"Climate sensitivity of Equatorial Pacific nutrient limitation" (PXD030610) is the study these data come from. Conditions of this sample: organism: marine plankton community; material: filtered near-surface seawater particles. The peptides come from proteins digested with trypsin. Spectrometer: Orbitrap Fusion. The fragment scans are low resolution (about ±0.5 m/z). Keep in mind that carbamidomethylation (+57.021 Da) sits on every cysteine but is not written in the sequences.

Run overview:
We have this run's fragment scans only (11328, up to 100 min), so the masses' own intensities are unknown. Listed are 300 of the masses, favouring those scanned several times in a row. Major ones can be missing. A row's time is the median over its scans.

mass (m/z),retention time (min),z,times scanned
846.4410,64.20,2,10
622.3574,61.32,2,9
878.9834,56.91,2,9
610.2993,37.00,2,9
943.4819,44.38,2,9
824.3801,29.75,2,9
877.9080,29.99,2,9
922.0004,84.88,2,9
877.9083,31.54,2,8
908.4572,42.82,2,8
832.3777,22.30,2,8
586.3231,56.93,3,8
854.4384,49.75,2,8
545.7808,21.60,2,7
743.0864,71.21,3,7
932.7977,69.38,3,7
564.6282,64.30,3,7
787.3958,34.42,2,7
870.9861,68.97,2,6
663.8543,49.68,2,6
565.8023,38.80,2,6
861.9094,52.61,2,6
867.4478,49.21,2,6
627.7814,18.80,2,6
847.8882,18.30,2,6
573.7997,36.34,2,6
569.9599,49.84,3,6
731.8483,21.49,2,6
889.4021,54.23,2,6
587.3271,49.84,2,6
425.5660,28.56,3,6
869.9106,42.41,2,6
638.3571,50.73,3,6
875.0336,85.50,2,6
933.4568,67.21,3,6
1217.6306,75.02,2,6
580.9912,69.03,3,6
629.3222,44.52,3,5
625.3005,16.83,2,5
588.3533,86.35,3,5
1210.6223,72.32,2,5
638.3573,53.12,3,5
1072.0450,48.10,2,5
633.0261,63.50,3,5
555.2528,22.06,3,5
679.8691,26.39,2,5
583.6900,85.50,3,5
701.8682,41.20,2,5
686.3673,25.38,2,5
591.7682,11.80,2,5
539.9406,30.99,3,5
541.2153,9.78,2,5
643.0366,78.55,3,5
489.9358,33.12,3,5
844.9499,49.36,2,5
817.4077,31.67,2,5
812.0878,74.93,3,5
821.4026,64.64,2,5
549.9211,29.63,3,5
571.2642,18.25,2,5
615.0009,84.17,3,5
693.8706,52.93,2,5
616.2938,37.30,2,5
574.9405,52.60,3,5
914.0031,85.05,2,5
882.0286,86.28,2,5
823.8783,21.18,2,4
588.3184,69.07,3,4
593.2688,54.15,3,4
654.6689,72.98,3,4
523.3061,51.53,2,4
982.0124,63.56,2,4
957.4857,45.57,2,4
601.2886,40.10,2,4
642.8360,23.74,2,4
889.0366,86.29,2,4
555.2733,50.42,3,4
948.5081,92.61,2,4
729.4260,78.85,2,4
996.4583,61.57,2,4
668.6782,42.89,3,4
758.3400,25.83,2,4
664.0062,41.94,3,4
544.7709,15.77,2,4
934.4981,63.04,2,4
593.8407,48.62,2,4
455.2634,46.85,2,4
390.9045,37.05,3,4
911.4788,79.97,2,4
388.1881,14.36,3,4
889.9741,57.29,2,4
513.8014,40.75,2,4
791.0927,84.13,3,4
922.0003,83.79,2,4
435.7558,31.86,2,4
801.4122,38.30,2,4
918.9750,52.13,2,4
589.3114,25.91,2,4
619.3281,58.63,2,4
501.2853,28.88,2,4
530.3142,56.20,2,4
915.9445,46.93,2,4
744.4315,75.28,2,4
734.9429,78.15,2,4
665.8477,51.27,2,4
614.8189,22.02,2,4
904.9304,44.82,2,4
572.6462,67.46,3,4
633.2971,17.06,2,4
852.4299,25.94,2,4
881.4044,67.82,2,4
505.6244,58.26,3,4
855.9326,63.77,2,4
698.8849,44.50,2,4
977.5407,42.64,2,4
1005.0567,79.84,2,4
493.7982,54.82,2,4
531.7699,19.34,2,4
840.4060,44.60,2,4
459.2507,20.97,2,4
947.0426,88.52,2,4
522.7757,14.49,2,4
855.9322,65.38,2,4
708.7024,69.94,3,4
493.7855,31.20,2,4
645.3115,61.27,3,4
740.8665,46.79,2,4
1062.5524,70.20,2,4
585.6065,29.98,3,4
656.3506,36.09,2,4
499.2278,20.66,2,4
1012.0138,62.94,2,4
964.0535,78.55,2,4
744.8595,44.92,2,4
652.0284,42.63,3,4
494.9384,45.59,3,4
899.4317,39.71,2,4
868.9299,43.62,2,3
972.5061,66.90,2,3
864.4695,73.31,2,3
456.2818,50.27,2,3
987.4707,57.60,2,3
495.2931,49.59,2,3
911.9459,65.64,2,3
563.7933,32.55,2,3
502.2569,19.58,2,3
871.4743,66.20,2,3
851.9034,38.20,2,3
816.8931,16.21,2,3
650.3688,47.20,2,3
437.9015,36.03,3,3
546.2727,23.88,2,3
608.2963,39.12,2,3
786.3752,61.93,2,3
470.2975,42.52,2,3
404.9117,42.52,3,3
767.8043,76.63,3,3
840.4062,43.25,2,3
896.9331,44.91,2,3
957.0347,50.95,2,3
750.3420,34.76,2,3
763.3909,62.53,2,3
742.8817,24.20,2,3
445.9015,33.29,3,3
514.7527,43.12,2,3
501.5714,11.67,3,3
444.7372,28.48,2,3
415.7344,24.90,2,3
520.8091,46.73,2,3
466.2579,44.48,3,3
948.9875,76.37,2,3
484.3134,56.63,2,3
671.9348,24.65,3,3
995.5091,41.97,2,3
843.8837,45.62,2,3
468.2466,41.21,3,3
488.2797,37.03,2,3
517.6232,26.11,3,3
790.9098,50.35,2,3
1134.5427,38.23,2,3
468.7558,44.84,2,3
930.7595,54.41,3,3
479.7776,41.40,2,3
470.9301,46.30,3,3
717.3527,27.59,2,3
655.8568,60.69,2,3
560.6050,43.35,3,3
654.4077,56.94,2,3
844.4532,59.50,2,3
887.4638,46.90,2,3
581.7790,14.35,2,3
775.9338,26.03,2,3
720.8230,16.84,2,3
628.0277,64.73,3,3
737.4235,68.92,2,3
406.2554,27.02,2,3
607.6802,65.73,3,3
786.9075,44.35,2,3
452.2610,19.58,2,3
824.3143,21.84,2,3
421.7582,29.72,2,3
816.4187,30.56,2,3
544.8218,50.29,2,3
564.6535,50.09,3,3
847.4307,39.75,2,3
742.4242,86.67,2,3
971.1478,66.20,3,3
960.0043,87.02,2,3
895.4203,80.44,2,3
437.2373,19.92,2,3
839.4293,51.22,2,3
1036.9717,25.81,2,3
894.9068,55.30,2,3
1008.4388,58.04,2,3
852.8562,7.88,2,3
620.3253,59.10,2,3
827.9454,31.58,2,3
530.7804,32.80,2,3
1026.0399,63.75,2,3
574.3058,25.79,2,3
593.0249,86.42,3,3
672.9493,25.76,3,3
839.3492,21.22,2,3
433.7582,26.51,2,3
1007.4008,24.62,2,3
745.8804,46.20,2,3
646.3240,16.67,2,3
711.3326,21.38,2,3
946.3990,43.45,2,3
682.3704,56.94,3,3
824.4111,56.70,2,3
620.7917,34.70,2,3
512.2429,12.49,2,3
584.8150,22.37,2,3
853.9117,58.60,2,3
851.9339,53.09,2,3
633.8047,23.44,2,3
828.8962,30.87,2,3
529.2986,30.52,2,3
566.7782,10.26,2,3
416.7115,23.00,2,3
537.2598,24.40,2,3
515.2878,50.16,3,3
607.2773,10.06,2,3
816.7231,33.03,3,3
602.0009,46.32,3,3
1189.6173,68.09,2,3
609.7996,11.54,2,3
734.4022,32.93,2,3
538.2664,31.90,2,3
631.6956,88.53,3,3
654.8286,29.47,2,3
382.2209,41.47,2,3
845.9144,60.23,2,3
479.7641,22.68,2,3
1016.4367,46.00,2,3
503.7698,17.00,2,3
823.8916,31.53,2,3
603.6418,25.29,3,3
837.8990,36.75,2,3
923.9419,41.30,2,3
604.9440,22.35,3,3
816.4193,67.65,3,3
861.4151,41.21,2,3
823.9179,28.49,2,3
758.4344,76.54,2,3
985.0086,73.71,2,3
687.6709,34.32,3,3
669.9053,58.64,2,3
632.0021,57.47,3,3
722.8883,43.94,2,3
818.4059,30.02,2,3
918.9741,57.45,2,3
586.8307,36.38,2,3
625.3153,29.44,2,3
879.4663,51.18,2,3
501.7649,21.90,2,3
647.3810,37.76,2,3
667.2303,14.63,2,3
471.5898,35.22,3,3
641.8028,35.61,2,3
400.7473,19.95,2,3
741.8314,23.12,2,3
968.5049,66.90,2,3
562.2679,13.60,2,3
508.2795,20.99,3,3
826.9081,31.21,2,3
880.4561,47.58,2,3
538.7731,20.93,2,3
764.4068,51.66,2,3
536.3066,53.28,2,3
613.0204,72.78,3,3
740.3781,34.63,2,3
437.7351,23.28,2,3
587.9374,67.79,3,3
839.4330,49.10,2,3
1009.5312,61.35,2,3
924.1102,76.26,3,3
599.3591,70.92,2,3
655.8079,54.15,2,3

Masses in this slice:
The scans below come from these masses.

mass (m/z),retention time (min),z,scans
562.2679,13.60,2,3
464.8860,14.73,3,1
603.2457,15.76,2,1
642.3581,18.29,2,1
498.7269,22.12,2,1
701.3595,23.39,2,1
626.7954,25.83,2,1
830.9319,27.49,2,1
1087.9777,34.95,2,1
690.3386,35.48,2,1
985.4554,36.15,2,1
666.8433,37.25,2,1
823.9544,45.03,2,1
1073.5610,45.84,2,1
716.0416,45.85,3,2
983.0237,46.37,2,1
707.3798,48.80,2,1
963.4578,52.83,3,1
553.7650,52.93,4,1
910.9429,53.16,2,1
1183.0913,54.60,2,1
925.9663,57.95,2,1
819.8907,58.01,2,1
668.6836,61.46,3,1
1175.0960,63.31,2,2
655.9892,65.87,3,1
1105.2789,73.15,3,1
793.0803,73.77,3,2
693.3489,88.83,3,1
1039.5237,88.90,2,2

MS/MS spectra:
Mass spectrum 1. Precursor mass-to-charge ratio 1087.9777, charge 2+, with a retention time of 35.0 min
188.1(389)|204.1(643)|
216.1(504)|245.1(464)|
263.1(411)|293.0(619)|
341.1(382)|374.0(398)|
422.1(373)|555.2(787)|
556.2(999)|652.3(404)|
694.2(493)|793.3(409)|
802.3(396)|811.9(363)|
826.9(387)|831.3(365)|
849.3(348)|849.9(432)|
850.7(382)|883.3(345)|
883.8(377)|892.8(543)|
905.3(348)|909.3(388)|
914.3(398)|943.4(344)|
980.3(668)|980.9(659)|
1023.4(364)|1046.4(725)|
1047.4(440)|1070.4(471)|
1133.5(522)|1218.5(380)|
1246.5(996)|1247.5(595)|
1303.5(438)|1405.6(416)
Annotation: a2 at 188.1; b2 at 216.1; y2 at 263.1; y4 at 555.2; b5 at 556.2; b12++ at 652.3; y17++ at 980.3; b9 at 1046.4; b9 13C at 1047.4; b10 at 1133.5; b11 at 1246.5; b11 13C at 1247.5; b12 at 1303.5
Peptide: NTPSRPTYESLGTSEYEED (99%)

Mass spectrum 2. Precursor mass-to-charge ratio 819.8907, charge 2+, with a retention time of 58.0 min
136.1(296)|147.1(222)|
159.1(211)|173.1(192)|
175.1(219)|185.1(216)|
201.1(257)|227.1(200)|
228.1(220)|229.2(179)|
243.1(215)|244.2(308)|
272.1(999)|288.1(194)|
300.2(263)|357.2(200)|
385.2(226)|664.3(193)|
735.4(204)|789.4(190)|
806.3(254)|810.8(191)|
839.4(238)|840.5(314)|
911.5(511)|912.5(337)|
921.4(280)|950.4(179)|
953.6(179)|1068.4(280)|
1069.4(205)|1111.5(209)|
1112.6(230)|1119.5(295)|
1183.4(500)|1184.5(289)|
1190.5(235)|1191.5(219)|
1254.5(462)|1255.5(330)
Annotation: y1 at 147.1; b2 at 173.1; y2-NH3 at 243.1; a3 at 244.2; b3 at 272.1; a4 at 357.2; b4 at 385.2; y5 at 664.3; y6 at 735.4; y7-NH3 at 789.4; y7 at 806.3; prec-H2O++ at 810.8; y8 at 921.4; y9 at 1068.4; y9 13C at 1069.4; y10 at 1183.4; y10 13C at 1184.5; y11 at 1254.5; y11 13C at 1255.5
Peptide: DGVIADFDAAEQM(ox)LK (80%) or DGVIADFDAAEQM(ox)IK (20%)

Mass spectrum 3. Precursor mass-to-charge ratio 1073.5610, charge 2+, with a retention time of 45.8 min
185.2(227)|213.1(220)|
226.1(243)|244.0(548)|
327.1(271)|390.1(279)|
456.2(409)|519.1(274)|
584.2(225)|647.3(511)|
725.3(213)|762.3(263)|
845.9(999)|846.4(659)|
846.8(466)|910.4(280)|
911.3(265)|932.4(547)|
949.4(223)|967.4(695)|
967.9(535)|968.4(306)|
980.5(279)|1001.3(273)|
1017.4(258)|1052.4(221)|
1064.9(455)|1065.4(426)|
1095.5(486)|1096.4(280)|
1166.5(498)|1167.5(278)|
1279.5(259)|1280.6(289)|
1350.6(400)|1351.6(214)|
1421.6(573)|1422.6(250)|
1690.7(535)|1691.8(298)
Annotation: a2 at 185.2; b2 at 213.1; b3 at 327.1; y3 at 390.1; b4 at 456.2; y4 at 519.1; y10++ at 584.2; y5 at 647.3; b7 at 725.3; y6 at 762.3; y16++ at 845.9; y17++ at 910.4; y8 at 932.4; y18++ at 967.4; b10 at 980.5; y19++ at 1017.4; prec-H2O++ at 1064.9; prec-NH3++ at 1065.4; y9 at 1095.5; y9 13C at 1096.4; y10 at 1166.5; y10 13C at 1167.5; y11 at 1279.5; y12 at 1350.6; y12 13C at 1351.6; y13 at 1421.6; y13 13C at 1422.6; y16 at 1690.7; y16 13C at 1691.8
Peptide: IVNEPTAAALAYGLDKENEK (99%)

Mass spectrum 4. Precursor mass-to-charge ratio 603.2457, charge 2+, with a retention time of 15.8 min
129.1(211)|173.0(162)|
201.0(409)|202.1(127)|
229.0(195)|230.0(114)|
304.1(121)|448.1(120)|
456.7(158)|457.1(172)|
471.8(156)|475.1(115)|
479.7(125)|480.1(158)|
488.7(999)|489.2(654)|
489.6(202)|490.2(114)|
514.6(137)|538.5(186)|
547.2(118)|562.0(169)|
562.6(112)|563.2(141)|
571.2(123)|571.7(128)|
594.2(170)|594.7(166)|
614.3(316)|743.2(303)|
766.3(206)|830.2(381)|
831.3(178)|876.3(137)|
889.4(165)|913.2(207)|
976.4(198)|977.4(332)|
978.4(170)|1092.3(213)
Annotation: a2 at 201.0; b2 at 229.0; y2 at 304.1; y7++ at 489.2; y8++ at 547.2; prec-H2O++ at 594.2; y4 at 614.3; y5 at 743.2; y6 at 830.2; y6 13C at 831.3; y7 at 977.4; y7 13C at 978.4; y8 at 1092.3
Peptide: LDM(ox)SEYM(ox)ER (90%)

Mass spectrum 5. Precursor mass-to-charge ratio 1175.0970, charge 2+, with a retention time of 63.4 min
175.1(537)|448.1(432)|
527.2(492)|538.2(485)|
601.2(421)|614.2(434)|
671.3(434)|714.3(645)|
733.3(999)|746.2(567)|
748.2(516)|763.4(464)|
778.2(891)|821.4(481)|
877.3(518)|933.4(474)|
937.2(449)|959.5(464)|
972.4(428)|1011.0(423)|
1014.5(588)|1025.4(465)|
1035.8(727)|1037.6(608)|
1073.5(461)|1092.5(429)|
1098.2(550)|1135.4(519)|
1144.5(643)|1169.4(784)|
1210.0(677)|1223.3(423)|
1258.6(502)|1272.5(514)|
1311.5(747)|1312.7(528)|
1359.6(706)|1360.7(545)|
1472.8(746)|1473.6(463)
Annotation: a2 at 175.1; y7 at 733.3; b7 at 778.2; b8 at 877.3; y9 at 959.5; b9-H2O at 972.4; b10-H2O at 1073.5; y11 at 1144.5; y12 at 1258.6; y13 at 1359.6; y13 13C at 1360.7; y14 at 1472.8; y14 13C at 1473.6
Peptide: AMLEDM(ox)AVLTNGQLITEDAGLK (70%) or AM(ox)LEDMAVLTNGQLITEDAGLK (20%)

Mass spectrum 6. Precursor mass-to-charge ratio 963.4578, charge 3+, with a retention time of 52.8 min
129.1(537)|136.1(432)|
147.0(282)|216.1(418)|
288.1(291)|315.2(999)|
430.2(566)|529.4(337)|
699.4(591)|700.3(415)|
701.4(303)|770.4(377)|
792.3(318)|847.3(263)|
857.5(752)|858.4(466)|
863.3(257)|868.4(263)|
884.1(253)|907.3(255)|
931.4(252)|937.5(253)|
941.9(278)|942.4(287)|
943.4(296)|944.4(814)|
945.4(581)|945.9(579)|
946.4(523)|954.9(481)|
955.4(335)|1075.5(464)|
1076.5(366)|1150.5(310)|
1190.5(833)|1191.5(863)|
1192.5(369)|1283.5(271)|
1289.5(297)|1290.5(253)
Annotation: y1-H2O at 129.1; imm Y at 136.1; y1 at 147.0; b2 at 216.1; b5++ at 288.1; y3 at 315.2; y4 at 430.2; y5 at 529.4; y7 at 699.4; y8 at 770.4; y9 at 857.5; y9 13C at 858.4; b17++ at 907.3; y19++ at 941.9; y10 at 944.4; y10 13C at 945.4; y11 at 1075.5; y11 13C at 1076.5; y12 at 1190.5; y13 or b13-H2O at 1289.5
Peptide: SKPFNDGFNAATGEYVDMSSAGIVDPAK (99%)

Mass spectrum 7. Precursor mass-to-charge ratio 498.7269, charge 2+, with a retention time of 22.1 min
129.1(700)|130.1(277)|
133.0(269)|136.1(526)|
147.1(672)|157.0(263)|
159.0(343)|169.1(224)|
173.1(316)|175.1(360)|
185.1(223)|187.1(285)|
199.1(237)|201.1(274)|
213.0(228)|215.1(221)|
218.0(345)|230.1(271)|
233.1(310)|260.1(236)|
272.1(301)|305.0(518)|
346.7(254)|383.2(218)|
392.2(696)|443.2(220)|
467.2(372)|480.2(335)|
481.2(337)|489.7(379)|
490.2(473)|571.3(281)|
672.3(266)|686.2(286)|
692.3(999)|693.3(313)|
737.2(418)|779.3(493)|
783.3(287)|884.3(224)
Annotation: y1-H2O at 129.1; a1 at 133.0; imm Y at 136.1; y1 at 147.1; b2 at 218.0; y2 at 260.1; b3 at 305.0; y6++ at 346.7; y4 at 480.2; prec-H2O++ at 489.7; y6 at 692.3; y6 13C at 693.3; b7 at 737.2; y7 at 779.3
Peptide: CGSPDGYLK (98%)

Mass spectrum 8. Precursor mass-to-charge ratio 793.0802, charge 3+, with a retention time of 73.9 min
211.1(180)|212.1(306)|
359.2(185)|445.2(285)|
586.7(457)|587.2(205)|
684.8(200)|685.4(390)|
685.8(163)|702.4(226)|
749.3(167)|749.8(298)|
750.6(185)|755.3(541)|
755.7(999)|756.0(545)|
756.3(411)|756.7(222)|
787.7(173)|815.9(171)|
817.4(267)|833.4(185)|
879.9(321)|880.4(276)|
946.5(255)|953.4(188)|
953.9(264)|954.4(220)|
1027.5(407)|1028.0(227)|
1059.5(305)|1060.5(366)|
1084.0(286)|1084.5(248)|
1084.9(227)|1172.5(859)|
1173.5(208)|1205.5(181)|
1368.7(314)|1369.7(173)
Annotation: b2 at 211.1; y4 at 445.2; y10++ at 586.7; y12++ at 684.8; y6 at 702.4; y19+++ at 755.7; y14++ at 815.9; y7 at 817.4; y15++ at 879.9; y8 at 946.5; y16++ at 953.9; y17++ at 1027.5; y9 at 1059.5; y18++ at 1084.0; y10 at 1172.5; y10 13C at 1173.5; b10 at 1205.5; y12 at 1368.7; y12 13C at 1369.7
Peptide: IPNFFENFPVILEDKEGNVR (99%)

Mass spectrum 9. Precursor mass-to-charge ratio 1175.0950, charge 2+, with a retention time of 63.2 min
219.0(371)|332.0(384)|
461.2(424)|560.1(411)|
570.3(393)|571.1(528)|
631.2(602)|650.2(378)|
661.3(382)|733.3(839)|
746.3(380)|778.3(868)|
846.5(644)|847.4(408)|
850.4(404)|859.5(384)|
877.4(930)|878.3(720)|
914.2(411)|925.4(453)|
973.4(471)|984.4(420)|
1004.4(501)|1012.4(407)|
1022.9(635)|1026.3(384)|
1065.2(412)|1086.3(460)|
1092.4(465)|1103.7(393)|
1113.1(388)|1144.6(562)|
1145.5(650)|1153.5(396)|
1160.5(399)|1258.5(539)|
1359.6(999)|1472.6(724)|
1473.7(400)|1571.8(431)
Annotation: b2 at 219.0; b3 at 332.0; b4 at 461.2; y7 at 733.3; b7 at 778.3; y8 at 846.5; y8 13C at 847.4; b8 at 877.4; y11 at 1144.6; y12 at 1258.5; y13 at 1359.6; y14 at 1472.6; y14 13C at 1473.7; y15 at 1571.8
Peptide: AM(ox)LEDMAVLTNGQLITEDAGLK (90%)

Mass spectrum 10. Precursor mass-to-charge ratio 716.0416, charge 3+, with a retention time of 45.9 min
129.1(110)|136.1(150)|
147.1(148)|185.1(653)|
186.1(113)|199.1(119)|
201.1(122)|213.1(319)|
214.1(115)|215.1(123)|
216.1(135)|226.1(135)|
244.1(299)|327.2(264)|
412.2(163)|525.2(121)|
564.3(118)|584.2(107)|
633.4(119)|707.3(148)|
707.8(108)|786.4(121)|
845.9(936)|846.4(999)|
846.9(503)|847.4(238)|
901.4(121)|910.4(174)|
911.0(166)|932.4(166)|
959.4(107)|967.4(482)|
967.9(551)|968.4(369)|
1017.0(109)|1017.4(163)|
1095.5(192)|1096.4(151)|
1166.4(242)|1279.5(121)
The same neutral mass as scan 3, at another charge and at about the same time. Recurring here: scan 3's y8, y9, y10, y10++, y11, y17++, y18++ and y19++.
Annotation: y1-H2O at 129.1; imm Y at 136.1; y1 at 147.1; a2 at 185.1; b2 at 213.1; b3 at 327.2; a5 at 525.2; y16+++ at 564.3; y10++ at 584.2; b7-H2O at 707.3; y16++ at 846.4; y17-H2O++ at 901.4; y17++ at 910.4; y8 at 932.4; y18++ at 967.9; y19++ at 1017.4; y9 at 1095.5; y9 13C at 1096.4; y10 at 1166.4; y11 at 1279.5
Peptide: IVNEPTAAALAYGLDKENEK (90%)

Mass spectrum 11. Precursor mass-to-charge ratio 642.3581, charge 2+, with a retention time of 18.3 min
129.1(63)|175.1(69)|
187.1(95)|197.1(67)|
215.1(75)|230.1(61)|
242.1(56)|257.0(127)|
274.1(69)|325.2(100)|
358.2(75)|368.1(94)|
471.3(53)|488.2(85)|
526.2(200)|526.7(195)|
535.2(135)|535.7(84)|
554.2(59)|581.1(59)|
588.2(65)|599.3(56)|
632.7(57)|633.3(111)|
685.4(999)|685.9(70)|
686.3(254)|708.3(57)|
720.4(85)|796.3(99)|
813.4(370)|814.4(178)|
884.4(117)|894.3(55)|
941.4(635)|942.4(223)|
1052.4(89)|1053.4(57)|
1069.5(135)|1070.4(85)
Annotation: y1 at 175.1; a2 at 187.1; b2-H2O at 197.1; b2 at 215.1; y2-NH3 at 257.0; y2 at 274.1; b3-H2O at 325.2; y10-H2O++ at 526.2; y10++ at 535.2; b6-H2O at 581.1; y5 at 588.2; b6 at 599.3; prec-H2O++ at 633.3; y6 at 685.4; y7-NH3 at 796.3; y7 at 813.4; y7 13C at 814.4; y8 at 884.4; b9-NH3 at 894.3; y9 at 941.4; y9 13C at 942.4; y10-NH3 at 1052.4; y10-NH3 13C at 1053.4; y10 at 1069.5; y10 13C at 1070.4
Peptide: LTQGAQPTNVVR (99%)

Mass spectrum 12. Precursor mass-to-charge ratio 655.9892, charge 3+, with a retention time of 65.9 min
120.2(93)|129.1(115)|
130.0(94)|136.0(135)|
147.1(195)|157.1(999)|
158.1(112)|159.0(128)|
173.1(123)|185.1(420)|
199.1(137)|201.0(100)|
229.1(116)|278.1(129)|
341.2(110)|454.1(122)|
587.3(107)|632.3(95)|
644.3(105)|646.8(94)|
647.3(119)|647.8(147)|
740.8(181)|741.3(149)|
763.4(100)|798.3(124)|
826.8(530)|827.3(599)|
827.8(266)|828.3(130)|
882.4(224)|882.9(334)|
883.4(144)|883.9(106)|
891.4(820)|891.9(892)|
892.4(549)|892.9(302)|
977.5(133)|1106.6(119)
Annotation: y1-H2O at 129.1; y1 at 147.1; a2 at 157.1; imm W at 159.0; b2 at 185.1; y2 at 278.1; y5-NH3 or y16+++ at 632.3; y10++ at 647.3; y12++ at 740.8; y13++ at 798.3; y14++ at 827.3; y15-H2O++ at 882.4; y15++ at 891.9; y8 at 977.5; y9 at 1106.6
Peptide: ALEGDSTWESKIEELMK (99%)

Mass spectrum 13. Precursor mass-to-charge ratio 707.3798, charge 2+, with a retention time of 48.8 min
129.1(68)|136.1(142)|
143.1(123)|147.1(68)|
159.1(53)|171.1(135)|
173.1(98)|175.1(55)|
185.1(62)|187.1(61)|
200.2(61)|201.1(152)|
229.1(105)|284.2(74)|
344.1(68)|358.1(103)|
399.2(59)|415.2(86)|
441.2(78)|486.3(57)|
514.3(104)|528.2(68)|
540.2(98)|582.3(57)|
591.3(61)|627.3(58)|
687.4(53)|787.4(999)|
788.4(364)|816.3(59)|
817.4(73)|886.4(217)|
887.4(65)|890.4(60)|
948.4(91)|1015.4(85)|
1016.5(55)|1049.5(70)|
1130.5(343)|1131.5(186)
Annotation: y1-H2O at 129.1; a2 at 143.1; y1 at 147.1; b2 at 171.1; b3 at 284.2; b4 at 399.2; b5 at 528.2; y5 at 591.3; b6 at 627.3; y7 at 787.4; y7 13C at 788.4; y8 at 886.4; y8 13C at 887.4; y9 at 1015.4; y9 13C at 1016.5; b10-H2O at 1049.5; y10 at 1130.5; y10 13C at 1131.5
Peptide: GLIDEVPVEDVTK (99%)

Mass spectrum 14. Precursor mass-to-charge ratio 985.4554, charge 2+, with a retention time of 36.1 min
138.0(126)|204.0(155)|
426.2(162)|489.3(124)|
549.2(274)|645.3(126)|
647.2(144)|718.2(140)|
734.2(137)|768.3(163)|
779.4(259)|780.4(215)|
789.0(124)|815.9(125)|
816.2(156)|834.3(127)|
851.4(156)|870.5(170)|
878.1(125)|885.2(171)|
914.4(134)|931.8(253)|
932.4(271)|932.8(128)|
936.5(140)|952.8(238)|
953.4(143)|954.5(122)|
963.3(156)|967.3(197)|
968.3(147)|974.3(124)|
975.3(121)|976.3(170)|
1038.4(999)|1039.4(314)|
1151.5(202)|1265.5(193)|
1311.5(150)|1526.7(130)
Annotation: b5-H2O at 426.2; y4 at 549.2; y6 at 779.4; b9-H2O at 914.4; b9 at 932.4; y8-H2O at 963.3; prec-H2O++ at 976.3; y9 at 1038.4; y9 13C at 1039.4; y10 at 1151.5; y11 at 1265.5; y13 at 1526.7
Peptide: N(deam)GISACTNIGTTTELNM(ox)R (75%) or none of these (25%)

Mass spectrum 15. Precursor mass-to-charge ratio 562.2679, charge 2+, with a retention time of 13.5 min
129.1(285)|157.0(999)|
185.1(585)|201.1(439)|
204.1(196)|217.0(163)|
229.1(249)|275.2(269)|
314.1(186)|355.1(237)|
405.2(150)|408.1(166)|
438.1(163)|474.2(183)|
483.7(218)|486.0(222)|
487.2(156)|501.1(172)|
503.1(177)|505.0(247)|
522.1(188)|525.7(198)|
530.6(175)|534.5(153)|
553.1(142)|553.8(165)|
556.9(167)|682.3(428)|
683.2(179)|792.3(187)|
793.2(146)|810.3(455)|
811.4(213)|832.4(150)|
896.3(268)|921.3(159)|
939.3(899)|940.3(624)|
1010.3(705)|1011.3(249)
Annotation: a2 at 157.0; b2 at 185.1; y2 at 204.1; y3 at 275.2; b3 at 314.1; y4 at 438.1; prec-H2O++ at 553.1; y6 at 682.3; y6 13C at 683.2; y7-H2O at 792.3; y7 at 810.3; y7 13C at 811.4; b7-NH3 at 832.4; y8 at 939.3; y8 13C at 940.3; y9 at 1010.3; y9 13C at 1011.3
Peptide: LAEQDEYAGK (99%)

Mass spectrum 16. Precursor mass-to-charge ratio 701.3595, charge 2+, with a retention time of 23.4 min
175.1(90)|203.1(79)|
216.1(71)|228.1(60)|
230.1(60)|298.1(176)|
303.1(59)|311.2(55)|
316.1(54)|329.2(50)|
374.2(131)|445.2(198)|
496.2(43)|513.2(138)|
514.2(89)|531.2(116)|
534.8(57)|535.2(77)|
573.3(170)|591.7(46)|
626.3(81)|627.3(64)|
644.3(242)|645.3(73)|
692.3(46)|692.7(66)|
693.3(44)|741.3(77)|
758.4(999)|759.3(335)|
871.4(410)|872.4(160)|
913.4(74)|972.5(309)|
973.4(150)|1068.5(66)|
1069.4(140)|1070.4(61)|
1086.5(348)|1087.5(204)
Annotation: y1 or a2 at 175.1; b2 at 203.1; b3-H2O at 298.1; b3 at 316.1; b4 at 445.2; y4-H2O at 513.2; y4 at 531.2; y9-H2O++ at 534.8; b5 at 573.3; b6-H2O at 626.3; b6 or y5 at 644.3; prec-H2O++ at 692.3; y6 at 758.4; y6 13C at 759.3; b8 at 871.4; b8 13C at 872.4; y9-H2O at 1068.5; y9-NH3 at 1069.4; y9-NH3 13C at 1070.4; y9 at 1086.5; y9 13C at 1087.5
Peptide: DSIEQANIGWIR (50%) or DSEIQANIGWIR (25%) or none of these (25%)

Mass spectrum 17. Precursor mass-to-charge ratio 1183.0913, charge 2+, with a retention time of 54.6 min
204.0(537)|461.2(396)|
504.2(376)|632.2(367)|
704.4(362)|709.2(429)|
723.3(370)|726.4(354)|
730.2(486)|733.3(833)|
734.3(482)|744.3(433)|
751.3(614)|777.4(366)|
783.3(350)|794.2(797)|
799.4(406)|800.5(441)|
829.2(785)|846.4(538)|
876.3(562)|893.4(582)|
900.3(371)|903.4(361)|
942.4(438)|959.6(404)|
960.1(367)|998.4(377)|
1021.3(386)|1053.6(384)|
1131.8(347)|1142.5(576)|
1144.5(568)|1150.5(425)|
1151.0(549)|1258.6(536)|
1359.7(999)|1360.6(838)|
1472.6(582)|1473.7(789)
Relative to scan 9, the neutral mass is about 15.99 Da heavier. The peaks in common include scan 9's b4, y7, y8, y11, y12, y13 and y14. Moved by the same mass: scan 9's b7 to 794.2, b8 to 893.4.
Annotation: b4 at 461.2; y6 at 632.2; b6 at 723.3; y7 at 733.3; y7 13C at 734.3; b7 at 794.2; y8 at 846.4; b8 at 893.4; y9 at 959.6; y11 at 1144.5; y12 at 1258.6; y13 at 1359.7; y13 13C at 1360.6; y14 at 1472.6
Peptide: AM(ox)LEDM(ox)AVLTNGQLITEDAGLK (99%)

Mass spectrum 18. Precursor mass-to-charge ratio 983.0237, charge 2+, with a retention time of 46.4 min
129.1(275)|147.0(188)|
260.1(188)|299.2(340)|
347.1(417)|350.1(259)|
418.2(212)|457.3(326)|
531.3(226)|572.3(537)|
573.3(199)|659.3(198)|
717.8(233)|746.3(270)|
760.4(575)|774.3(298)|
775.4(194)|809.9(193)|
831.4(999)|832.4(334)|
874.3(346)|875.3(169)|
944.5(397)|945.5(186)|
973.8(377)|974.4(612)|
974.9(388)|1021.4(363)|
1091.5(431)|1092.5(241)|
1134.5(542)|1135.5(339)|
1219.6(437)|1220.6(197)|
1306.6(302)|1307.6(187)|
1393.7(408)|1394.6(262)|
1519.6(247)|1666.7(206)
Annotation: y1-H2O at 129.1; y1 at 147.0; y2 at 260.1; b3 at 299.2; y3 at 347.1; y4 at 418.2; b5 at 457.3; y5 at 531.3; b6 at 572.3; b6 13C at 573.3; b7 at 659.3; b16++ at 717.8; b8 at 746.3; y8 at 774.3; b18++ at 809.9; y9 at 831.4; y9 13C at 832.4; b10 at 874.3; b10 13C at 875.3; y10 at 944.5; y10 13C at 945.5; prec-H2O++ at 974.4; prec-NH3++ at 974.9; b11 at 1021.4; y11 at 1091.5; y11 13C at 1092.5; b12 at 1134.5; b12 13C at 1135.5; y13 at 1219.6; y13 13C at 1220.6; y14 at 1306.6; y14 13C at 1307.6; y15 at 1393.7; y15 13C at 1394.6; y18 at 1666.7
Peptide: KAVSADSSGAFIGGGELASLK (99%)

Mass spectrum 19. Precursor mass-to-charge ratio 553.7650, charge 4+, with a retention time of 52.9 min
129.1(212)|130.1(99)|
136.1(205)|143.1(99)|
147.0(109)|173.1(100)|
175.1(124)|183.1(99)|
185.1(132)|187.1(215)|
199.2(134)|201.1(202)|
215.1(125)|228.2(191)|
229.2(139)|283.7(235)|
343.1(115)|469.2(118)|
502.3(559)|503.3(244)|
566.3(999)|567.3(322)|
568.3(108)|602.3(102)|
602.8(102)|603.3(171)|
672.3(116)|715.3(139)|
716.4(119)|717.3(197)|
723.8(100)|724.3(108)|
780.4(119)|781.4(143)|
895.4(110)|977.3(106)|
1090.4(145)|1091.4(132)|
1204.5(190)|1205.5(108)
Annotation: y1 at 175.1; b3 at 228.2; y4++ at 283.7; b4 at 343.1; y3 at 469.2; y4 at 566.3; y4 13C at 567.3; b11++ at 602.8; b6 at 603.3; y6 at 781.4; y7 at 895.4; b10 at 1090.4; b11 at 1204.5; b11 13C at 1205.5
Peptide: GGLDFLKDDENINSQPFM(ox)R (99%)

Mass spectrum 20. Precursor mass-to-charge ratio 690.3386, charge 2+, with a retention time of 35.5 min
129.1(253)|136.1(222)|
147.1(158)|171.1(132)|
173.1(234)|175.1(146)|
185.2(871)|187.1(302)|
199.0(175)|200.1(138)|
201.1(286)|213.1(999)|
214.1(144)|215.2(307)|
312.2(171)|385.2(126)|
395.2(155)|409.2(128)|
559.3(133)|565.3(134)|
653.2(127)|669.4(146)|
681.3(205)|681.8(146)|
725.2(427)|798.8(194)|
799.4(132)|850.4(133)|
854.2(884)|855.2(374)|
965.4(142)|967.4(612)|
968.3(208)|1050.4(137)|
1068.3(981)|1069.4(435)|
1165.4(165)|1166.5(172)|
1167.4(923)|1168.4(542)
Annotation: y1 at 175.1; a2 at 185.2; b2 at 213.1; b3 at 312.2; a4 at 385.2; b4-H2O at 395.2; y4 at 565.3; prec-H2O++ at 681.3; y5 at 725.2; y6 at 854.2; y6 13C at 855.2; y7 at 967.4; y7 13C at 968.3; y8-H2O at 1050.4; y8 at 1068.3; y8 13C at 1069.4; y9 at 1167.4; y9 13C at 1168.4
Peptide: IVVTLECTECR (99%)

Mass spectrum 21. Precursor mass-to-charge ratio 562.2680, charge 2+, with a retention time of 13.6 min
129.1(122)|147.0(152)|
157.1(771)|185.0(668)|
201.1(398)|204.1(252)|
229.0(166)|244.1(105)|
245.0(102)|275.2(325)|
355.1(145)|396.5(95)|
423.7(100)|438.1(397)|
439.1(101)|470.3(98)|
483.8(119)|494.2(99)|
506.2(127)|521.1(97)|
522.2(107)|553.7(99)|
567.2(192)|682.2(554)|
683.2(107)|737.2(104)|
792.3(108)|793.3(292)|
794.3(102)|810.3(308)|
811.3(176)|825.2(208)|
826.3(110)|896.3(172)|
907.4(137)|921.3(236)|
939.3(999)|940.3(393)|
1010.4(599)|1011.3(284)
Same precursor as scan 15 and at about the same time. Shared peaks include scan 15's b2, y2, y3, y4, y6, y7, y8 and y9.
Annotation: y1-H2O at 129.1; y1 at 147.0; a2 at 157.1; b2 at 185.0; y2 at 204.1; y3 at 275.2; y4 at 438.1; y4 13C at 439.1; y8++ at 470.3; y9++ at 506.2; y5 at 567.2; y6 at 682.2; y6 13C at 683.2; y7-H2O at 792.3; y7-NH3 at 793.3; y7-NH3 13C at 794.3; y7 at 810.3; y7 13C at 811.3; y8-H2O at 921.3; y8 at 939.3; y8 13C at 940.3; y9 at 1010.4; y9 13C at 1011.3
Peptide: LAEQDEYAGK (99%)

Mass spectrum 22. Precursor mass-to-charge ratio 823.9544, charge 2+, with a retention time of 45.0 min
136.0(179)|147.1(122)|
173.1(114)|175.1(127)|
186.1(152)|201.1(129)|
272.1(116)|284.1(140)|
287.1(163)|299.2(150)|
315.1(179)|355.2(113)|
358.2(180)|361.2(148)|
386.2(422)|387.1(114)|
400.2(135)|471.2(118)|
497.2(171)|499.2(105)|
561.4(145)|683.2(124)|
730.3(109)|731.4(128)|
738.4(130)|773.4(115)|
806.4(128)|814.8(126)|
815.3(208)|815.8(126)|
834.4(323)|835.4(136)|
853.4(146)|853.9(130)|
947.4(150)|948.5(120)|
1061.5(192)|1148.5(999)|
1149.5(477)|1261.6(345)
Annotation: y1 at 147.1; a2 at 173.1; b2 at 201.1; a3 at 287.1; b3 at 315.1; a4 at 358.2; y3 at 361.2; b4 at 386.2; b4 13C at 387.1; a5 at 471.2; b5 at 499.2; y5 at 561.4; b7-NH3 at 683.2; prec-H2O++ at 814.8; y8 at 834.4; y8 13C at 835.4; y9 at 947.4; y10 at 1061.5; y11 at 1148.5; y11 13C at 1149.5; y12 at 1261.6
Peptide: VTNAISNIDSATVTLK (99%)

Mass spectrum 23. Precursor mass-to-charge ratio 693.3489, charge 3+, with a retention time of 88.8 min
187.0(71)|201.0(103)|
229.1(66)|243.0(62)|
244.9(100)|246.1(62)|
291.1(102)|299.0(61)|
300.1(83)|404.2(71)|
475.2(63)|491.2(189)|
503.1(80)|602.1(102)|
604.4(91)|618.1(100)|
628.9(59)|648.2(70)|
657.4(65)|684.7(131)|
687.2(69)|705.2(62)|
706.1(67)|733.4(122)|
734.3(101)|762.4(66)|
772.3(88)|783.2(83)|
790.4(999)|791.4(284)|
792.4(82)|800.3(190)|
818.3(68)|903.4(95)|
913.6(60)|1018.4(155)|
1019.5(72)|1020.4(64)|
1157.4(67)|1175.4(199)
Annotation: y2-NH3 at 187.0; y3 at 291.1; b4-H2O at 299.0; b4-NH3 at 300.1; y4 at 404.2; a5 at 475.2; y5 at 491.2; b5 at 503.1; y6 at 604.4; b6 at 618.1; b7 at 705.2; y7 at 733.4; y8-H2O at 772.3; y8 at 790.4; y8 13C at 791.4; b8-H2O at 800.3; b8 at 818.3; y9 at 903.4; y10 at 1018.4; y10 13C at 1019.5; b11-H2O at 1157.4; b11 at 1175.4
Peptide: SGTAWDSILEDIGELSLSGK (99%)

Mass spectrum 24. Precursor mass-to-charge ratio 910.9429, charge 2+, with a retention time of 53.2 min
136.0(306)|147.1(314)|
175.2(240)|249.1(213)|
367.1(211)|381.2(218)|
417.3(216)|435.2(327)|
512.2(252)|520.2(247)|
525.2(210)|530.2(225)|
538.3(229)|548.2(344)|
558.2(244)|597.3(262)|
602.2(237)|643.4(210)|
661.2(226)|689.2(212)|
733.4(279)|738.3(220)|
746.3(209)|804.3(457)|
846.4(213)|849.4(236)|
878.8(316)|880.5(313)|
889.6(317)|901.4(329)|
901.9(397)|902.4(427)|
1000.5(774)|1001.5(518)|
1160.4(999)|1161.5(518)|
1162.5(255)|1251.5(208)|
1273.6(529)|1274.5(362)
Annotation: y1 at 175.2; b2 at 249.1; b4 at 435.2; a5 at 520.2; b5-H2O at 530.2; b5 at 548.2; y5-H2O at 602.2; b6-H2O at 643.4; b6 at 661.2; y6 at 733.4; y7 at 804.3; prec-H2O++ at 902.4; y9 at 1000.5; y9 13C at 1001.5; y10 at 1160.4; y10 13C at 1161.5; y11 at 1273.6; y11 13C at 1274.5
Peptide: M(ox)TGELICPVAIEQGMR (99%)

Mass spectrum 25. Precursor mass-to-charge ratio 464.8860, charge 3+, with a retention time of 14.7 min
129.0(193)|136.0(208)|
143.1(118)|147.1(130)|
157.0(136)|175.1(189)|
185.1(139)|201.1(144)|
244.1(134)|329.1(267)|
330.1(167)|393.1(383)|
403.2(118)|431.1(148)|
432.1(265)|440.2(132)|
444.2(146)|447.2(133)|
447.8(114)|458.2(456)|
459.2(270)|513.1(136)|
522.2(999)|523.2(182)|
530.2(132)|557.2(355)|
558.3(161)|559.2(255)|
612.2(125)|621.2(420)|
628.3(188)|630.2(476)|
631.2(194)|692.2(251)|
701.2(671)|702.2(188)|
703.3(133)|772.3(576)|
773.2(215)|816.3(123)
Annotation: y1-H2O at 157.0; y1 at 175.1; b2 at 244.1; y3 at 393.1; b4 at 444.2; y4 at 522.2; y4 13C at 523.2; b5 at 559.2; b6-H2O at 612.2; y5 at 621.2; b6 at 630.2; b6 13C at 631.2; y6 at 692.2; b7 at 701.2; b7 13C at 702.2; b8 at 772.3; b8 13C at 773.2; y8-H2O at 816.3
Peptide: KDEADAAAVEAM(ox)R (99%)

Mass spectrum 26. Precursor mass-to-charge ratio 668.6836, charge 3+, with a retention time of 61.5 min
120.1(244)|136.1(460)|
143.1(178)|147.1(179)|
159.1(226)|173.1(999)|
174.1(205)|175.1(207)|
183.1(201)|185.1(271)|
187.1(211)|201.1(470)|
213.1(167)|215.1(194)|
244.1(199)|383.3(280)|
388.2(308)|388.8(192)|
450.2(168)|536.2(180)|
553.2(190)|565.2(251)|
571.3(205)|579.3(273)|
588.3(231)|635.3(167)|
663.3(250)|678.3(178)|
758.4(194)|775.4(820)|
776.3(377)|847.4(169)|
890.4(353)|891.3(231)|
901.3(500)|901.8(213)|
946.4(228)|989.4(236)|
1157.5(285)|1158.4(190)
Annotation: no ion series assigned
Peptide: no peptide assigned

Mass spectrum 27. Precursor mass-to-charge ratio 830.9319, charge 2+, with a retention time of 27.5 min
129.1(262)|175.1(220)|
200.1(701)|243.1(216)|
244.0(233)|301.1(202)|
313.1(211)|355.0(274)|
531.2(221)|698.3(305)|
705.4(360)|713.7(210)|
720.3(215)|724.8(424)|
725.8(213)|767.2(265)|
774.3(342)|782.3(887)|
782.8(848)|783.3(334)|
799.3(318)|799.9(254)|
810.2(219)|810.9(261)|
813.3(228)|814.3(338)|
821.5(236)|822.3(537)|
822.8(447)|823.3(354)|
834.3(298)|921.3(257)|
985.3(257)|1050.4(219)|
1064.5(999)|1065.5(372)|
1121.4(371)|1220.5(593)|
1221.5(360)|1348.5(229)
Annotation: y1 at 175.1; b2 at 200.1; b3 at 313.1; b7 at 698.3; y7 at 705.4; prec-H2O++ at 822.3; prec-NH3++ at 822.8; y8 at 834.3; y10 at 1064.5; y10 13C at 1065.5; y12 at 1220.5; y12 13C at 1221.5; y13 at 1348.5
Peptide: AQIQGVTEETTTGVAR (99%)

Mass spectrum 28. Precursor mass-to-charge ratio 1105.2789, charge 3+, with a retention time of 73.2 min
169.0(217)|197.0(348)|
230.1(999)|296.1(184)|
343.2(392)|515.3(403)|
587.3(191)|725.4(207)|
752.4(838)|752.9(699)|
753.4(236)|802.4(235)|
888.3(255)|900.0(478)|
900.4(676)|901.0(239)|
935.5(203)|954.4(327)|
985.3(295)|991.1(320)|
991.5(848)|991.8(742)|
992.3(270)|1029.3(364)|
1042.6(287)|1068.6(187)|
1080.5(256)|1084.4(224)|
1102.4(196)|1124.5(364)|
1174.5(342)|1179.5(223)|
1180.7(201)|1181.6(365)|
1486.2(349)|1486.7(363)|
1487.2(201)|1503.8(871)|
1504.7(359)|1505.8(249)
Annotation: no ion series assigned
Peptide: no confident match

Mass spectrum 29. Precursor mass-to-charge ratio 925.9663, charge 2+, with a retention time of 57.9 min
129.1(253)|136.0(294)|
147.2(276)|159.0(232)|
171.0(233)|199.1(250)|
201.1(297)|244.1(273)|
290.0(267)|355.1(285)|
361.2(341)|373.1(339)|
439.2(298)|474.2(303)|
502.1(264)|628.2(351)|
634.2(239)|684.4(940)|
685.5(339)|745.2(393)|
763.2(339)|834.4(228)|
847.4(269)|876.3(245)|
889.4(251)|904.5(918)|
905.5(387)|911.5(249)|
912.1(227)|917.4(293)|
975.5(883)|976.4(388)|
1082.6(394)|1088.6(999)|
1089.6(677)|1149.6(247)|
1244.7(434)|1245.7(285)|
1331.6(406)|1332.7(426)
Annotation: y1-H2O at 129.1; imm Y at 136.0; y1 at 147.2; y3 at 361.2; b3-H2O at 373.1; y4 at 474.2; b4-H2O at 502.1; y6 at 684.4; y6 13C at 685.5; b7-H2O at 745.2; b7 at 763.2; y7 at 847.4; b8 at 876.3; y8 at 904.5; y8 13C at 905.5; y9 at 975.5; y9 13C at 976.4; y10 at 1088.6; y10 13C at 1089.6; b11-H2O at 1149.6; y12 at 1244.7; y12 13C at 1245.7; y13 at 1331.6; y13 13C at 1332.7
Peptide: ETCESGVLAGYPLIDVK (75%) or ETCESGVIAGYPLIDVK (25%)

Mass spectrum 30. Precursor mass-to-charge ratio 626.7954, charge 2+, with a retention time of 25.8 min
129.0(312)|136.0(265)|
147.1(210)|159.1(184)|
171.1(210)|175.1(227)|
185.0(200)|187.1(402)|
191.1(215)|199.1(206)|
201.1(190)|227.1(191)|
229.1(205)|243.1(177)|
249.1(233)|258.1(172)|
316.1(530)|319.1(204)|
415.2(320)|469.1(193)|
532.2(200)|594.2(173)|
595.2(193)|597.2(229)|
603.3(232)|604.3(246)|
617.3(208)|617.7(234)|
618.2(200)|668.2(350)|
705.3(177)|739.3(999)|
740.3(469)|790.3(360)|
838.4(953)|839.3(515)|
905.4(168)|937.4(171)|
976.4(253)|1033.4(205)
Annotation: imm Y at 136.0; a2 at 159.1; y1 at 175.1; b2 at 187.1; b3 at 316.1; y3 at 319.1; b4 at 415.2; y9++ at 469.1; y5 at 597.2; prec-H2O++ at 617.7; y6 at 668.2; y7 at 739.3; y7 13C at 740.3; y8 at 838.4; y8 13C at 839.3; y9 at 937.4
Peptide: ADEVVAAYDSGR (99%)

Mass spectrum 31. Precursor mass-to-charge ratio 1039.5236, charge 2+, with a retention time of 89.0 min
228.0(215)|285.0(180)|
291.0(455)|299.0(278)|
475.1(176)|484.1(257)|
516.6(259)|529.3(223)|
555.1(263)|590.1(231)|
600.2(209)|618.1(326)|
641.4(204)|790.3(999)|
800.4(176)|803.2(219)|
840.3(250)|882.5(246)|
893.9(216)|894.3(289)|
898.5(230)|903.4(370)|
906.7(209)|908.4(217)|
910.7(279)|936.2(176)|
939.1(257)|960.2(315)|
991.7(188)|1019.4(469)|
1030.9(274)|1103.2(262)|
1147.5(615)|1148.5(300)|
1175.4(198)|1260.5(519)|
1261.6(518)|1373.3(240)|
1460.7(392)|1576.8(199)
Same neutral mass as scan 23, in a different charge state and at about the same time. Shared peaks include that scan's b6, b11, y3, y8 and y9.
Annotation: b3-H2O at 228.0; y3 at 291.0; b4-H2O at 299.0; a5 at 475.1; a6 at 590.1; b6-H2O at 600.2; b6 at 618.1; y8 at 790.3; b8-H2O at 800.4; y9 at 903.4; y11 at 1147.5; y11 13C at 1148.5; b11 at 1175.4; y12 at 1260.5; y12 13C at 1261.6; y14 at 1460.7
Peptide: SGTAWDSILEDIGELSLSGK (90%)

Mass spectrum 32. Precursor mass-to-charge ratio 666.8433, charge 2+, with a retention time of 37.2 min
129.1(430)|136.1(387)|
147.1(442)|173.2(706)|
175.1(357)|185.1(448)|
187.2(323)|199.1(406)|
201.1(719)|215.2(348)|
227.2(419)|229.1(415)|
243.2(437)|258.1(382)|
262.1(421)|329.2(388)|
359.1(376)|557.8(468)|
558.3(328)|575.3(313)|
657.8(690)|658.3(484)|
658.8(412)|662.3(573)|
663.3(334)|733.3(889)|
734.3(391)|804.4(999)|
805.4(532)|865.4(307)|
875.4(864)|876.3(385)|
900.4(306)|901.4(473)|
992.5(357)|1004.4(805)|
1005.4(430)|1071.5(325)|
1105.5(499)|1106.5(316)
Annotation: a2 at 173.2; y1 at 175.1; b2 at 201.1; y2 at 262.1; b3 at 329.2; y5 at 575.3; prec-H2O++ at 657.8; y6 at 662.3; y7 at 733.3; y7 13C at 734.3; y8 at 804.4; y8 13C at 805.4; y9 at 875.4; y9 13C at 876.3; y10 at 1004.4; y10 13C at 1005.4; b11 at 1071.5
Peptide: SLQEAAASELASR (99%)

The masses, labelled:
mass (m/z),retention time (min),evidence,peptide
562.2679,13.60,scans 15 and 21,LAEQDEYAGK
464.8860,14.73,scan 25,KDEADAAAVEAM(ox)R
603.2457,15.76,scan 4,LDM(ox)SEYM(ox)ER
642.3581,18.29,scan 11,LTQGAQPTNVVR
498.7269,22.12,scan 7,CGSPDGYLK
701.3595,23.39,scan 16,DSIEQANIGWIR (uncertain)
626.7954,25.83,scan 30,ADEVVAAYDSGR
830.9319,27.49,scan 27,AQIQGVTEETTTGVAR
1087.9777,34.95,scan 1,NTPSRPTYESLGTSEYEED
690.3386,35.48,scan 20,IVVTLECTECR
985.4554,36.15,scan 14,N(deam)GISACTNIGTTTELNM(ox)R (uncertain)
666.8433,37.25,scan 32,SLQEAAASELASR
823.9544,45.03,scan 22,VTNAISNIDSATVTLK
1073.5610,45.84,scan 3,IVNEPTAAALAYGLDKENEK
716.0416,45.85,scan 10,IVNEPTAAALAYGLDKENEK
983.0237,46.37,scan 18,KAVSADSSGAFIGGGELASLK
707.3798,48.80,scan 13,GLIDEVPVEDVTK
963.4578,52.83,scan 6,SKPFNDGFNAATGEYVDMSSAGIVDPAK
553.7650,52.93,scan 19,GGLDFLKDDENINSQPFM(ox)R
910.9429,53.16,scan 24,M(ox)TGELICPVAIEQGMR
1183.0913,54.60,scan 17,AM(ox)LEDM(ox)AVLTNGQLITEDAGLK
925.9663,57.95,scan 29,ETCESGVLAGYPLIDVK (I or L uncertain)
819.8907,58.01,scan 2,DGVIADFDAAEQM(ox)LK (I or L uncertain)
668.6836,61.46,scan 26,no label
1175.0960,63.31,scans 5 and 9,AM(ox)LEDMAVLTNGQLITEDAGLK
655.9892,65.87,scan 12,ALEGDSTWESKIEELMK
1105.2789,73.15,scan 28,no label
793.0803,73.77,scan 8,IPNFFENFPVILEDKEGNVR
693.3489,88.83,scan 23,SGTAWDSILEDIGELSLSGK
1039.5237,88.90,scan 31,SGTAWDSILEDIGELSLSGK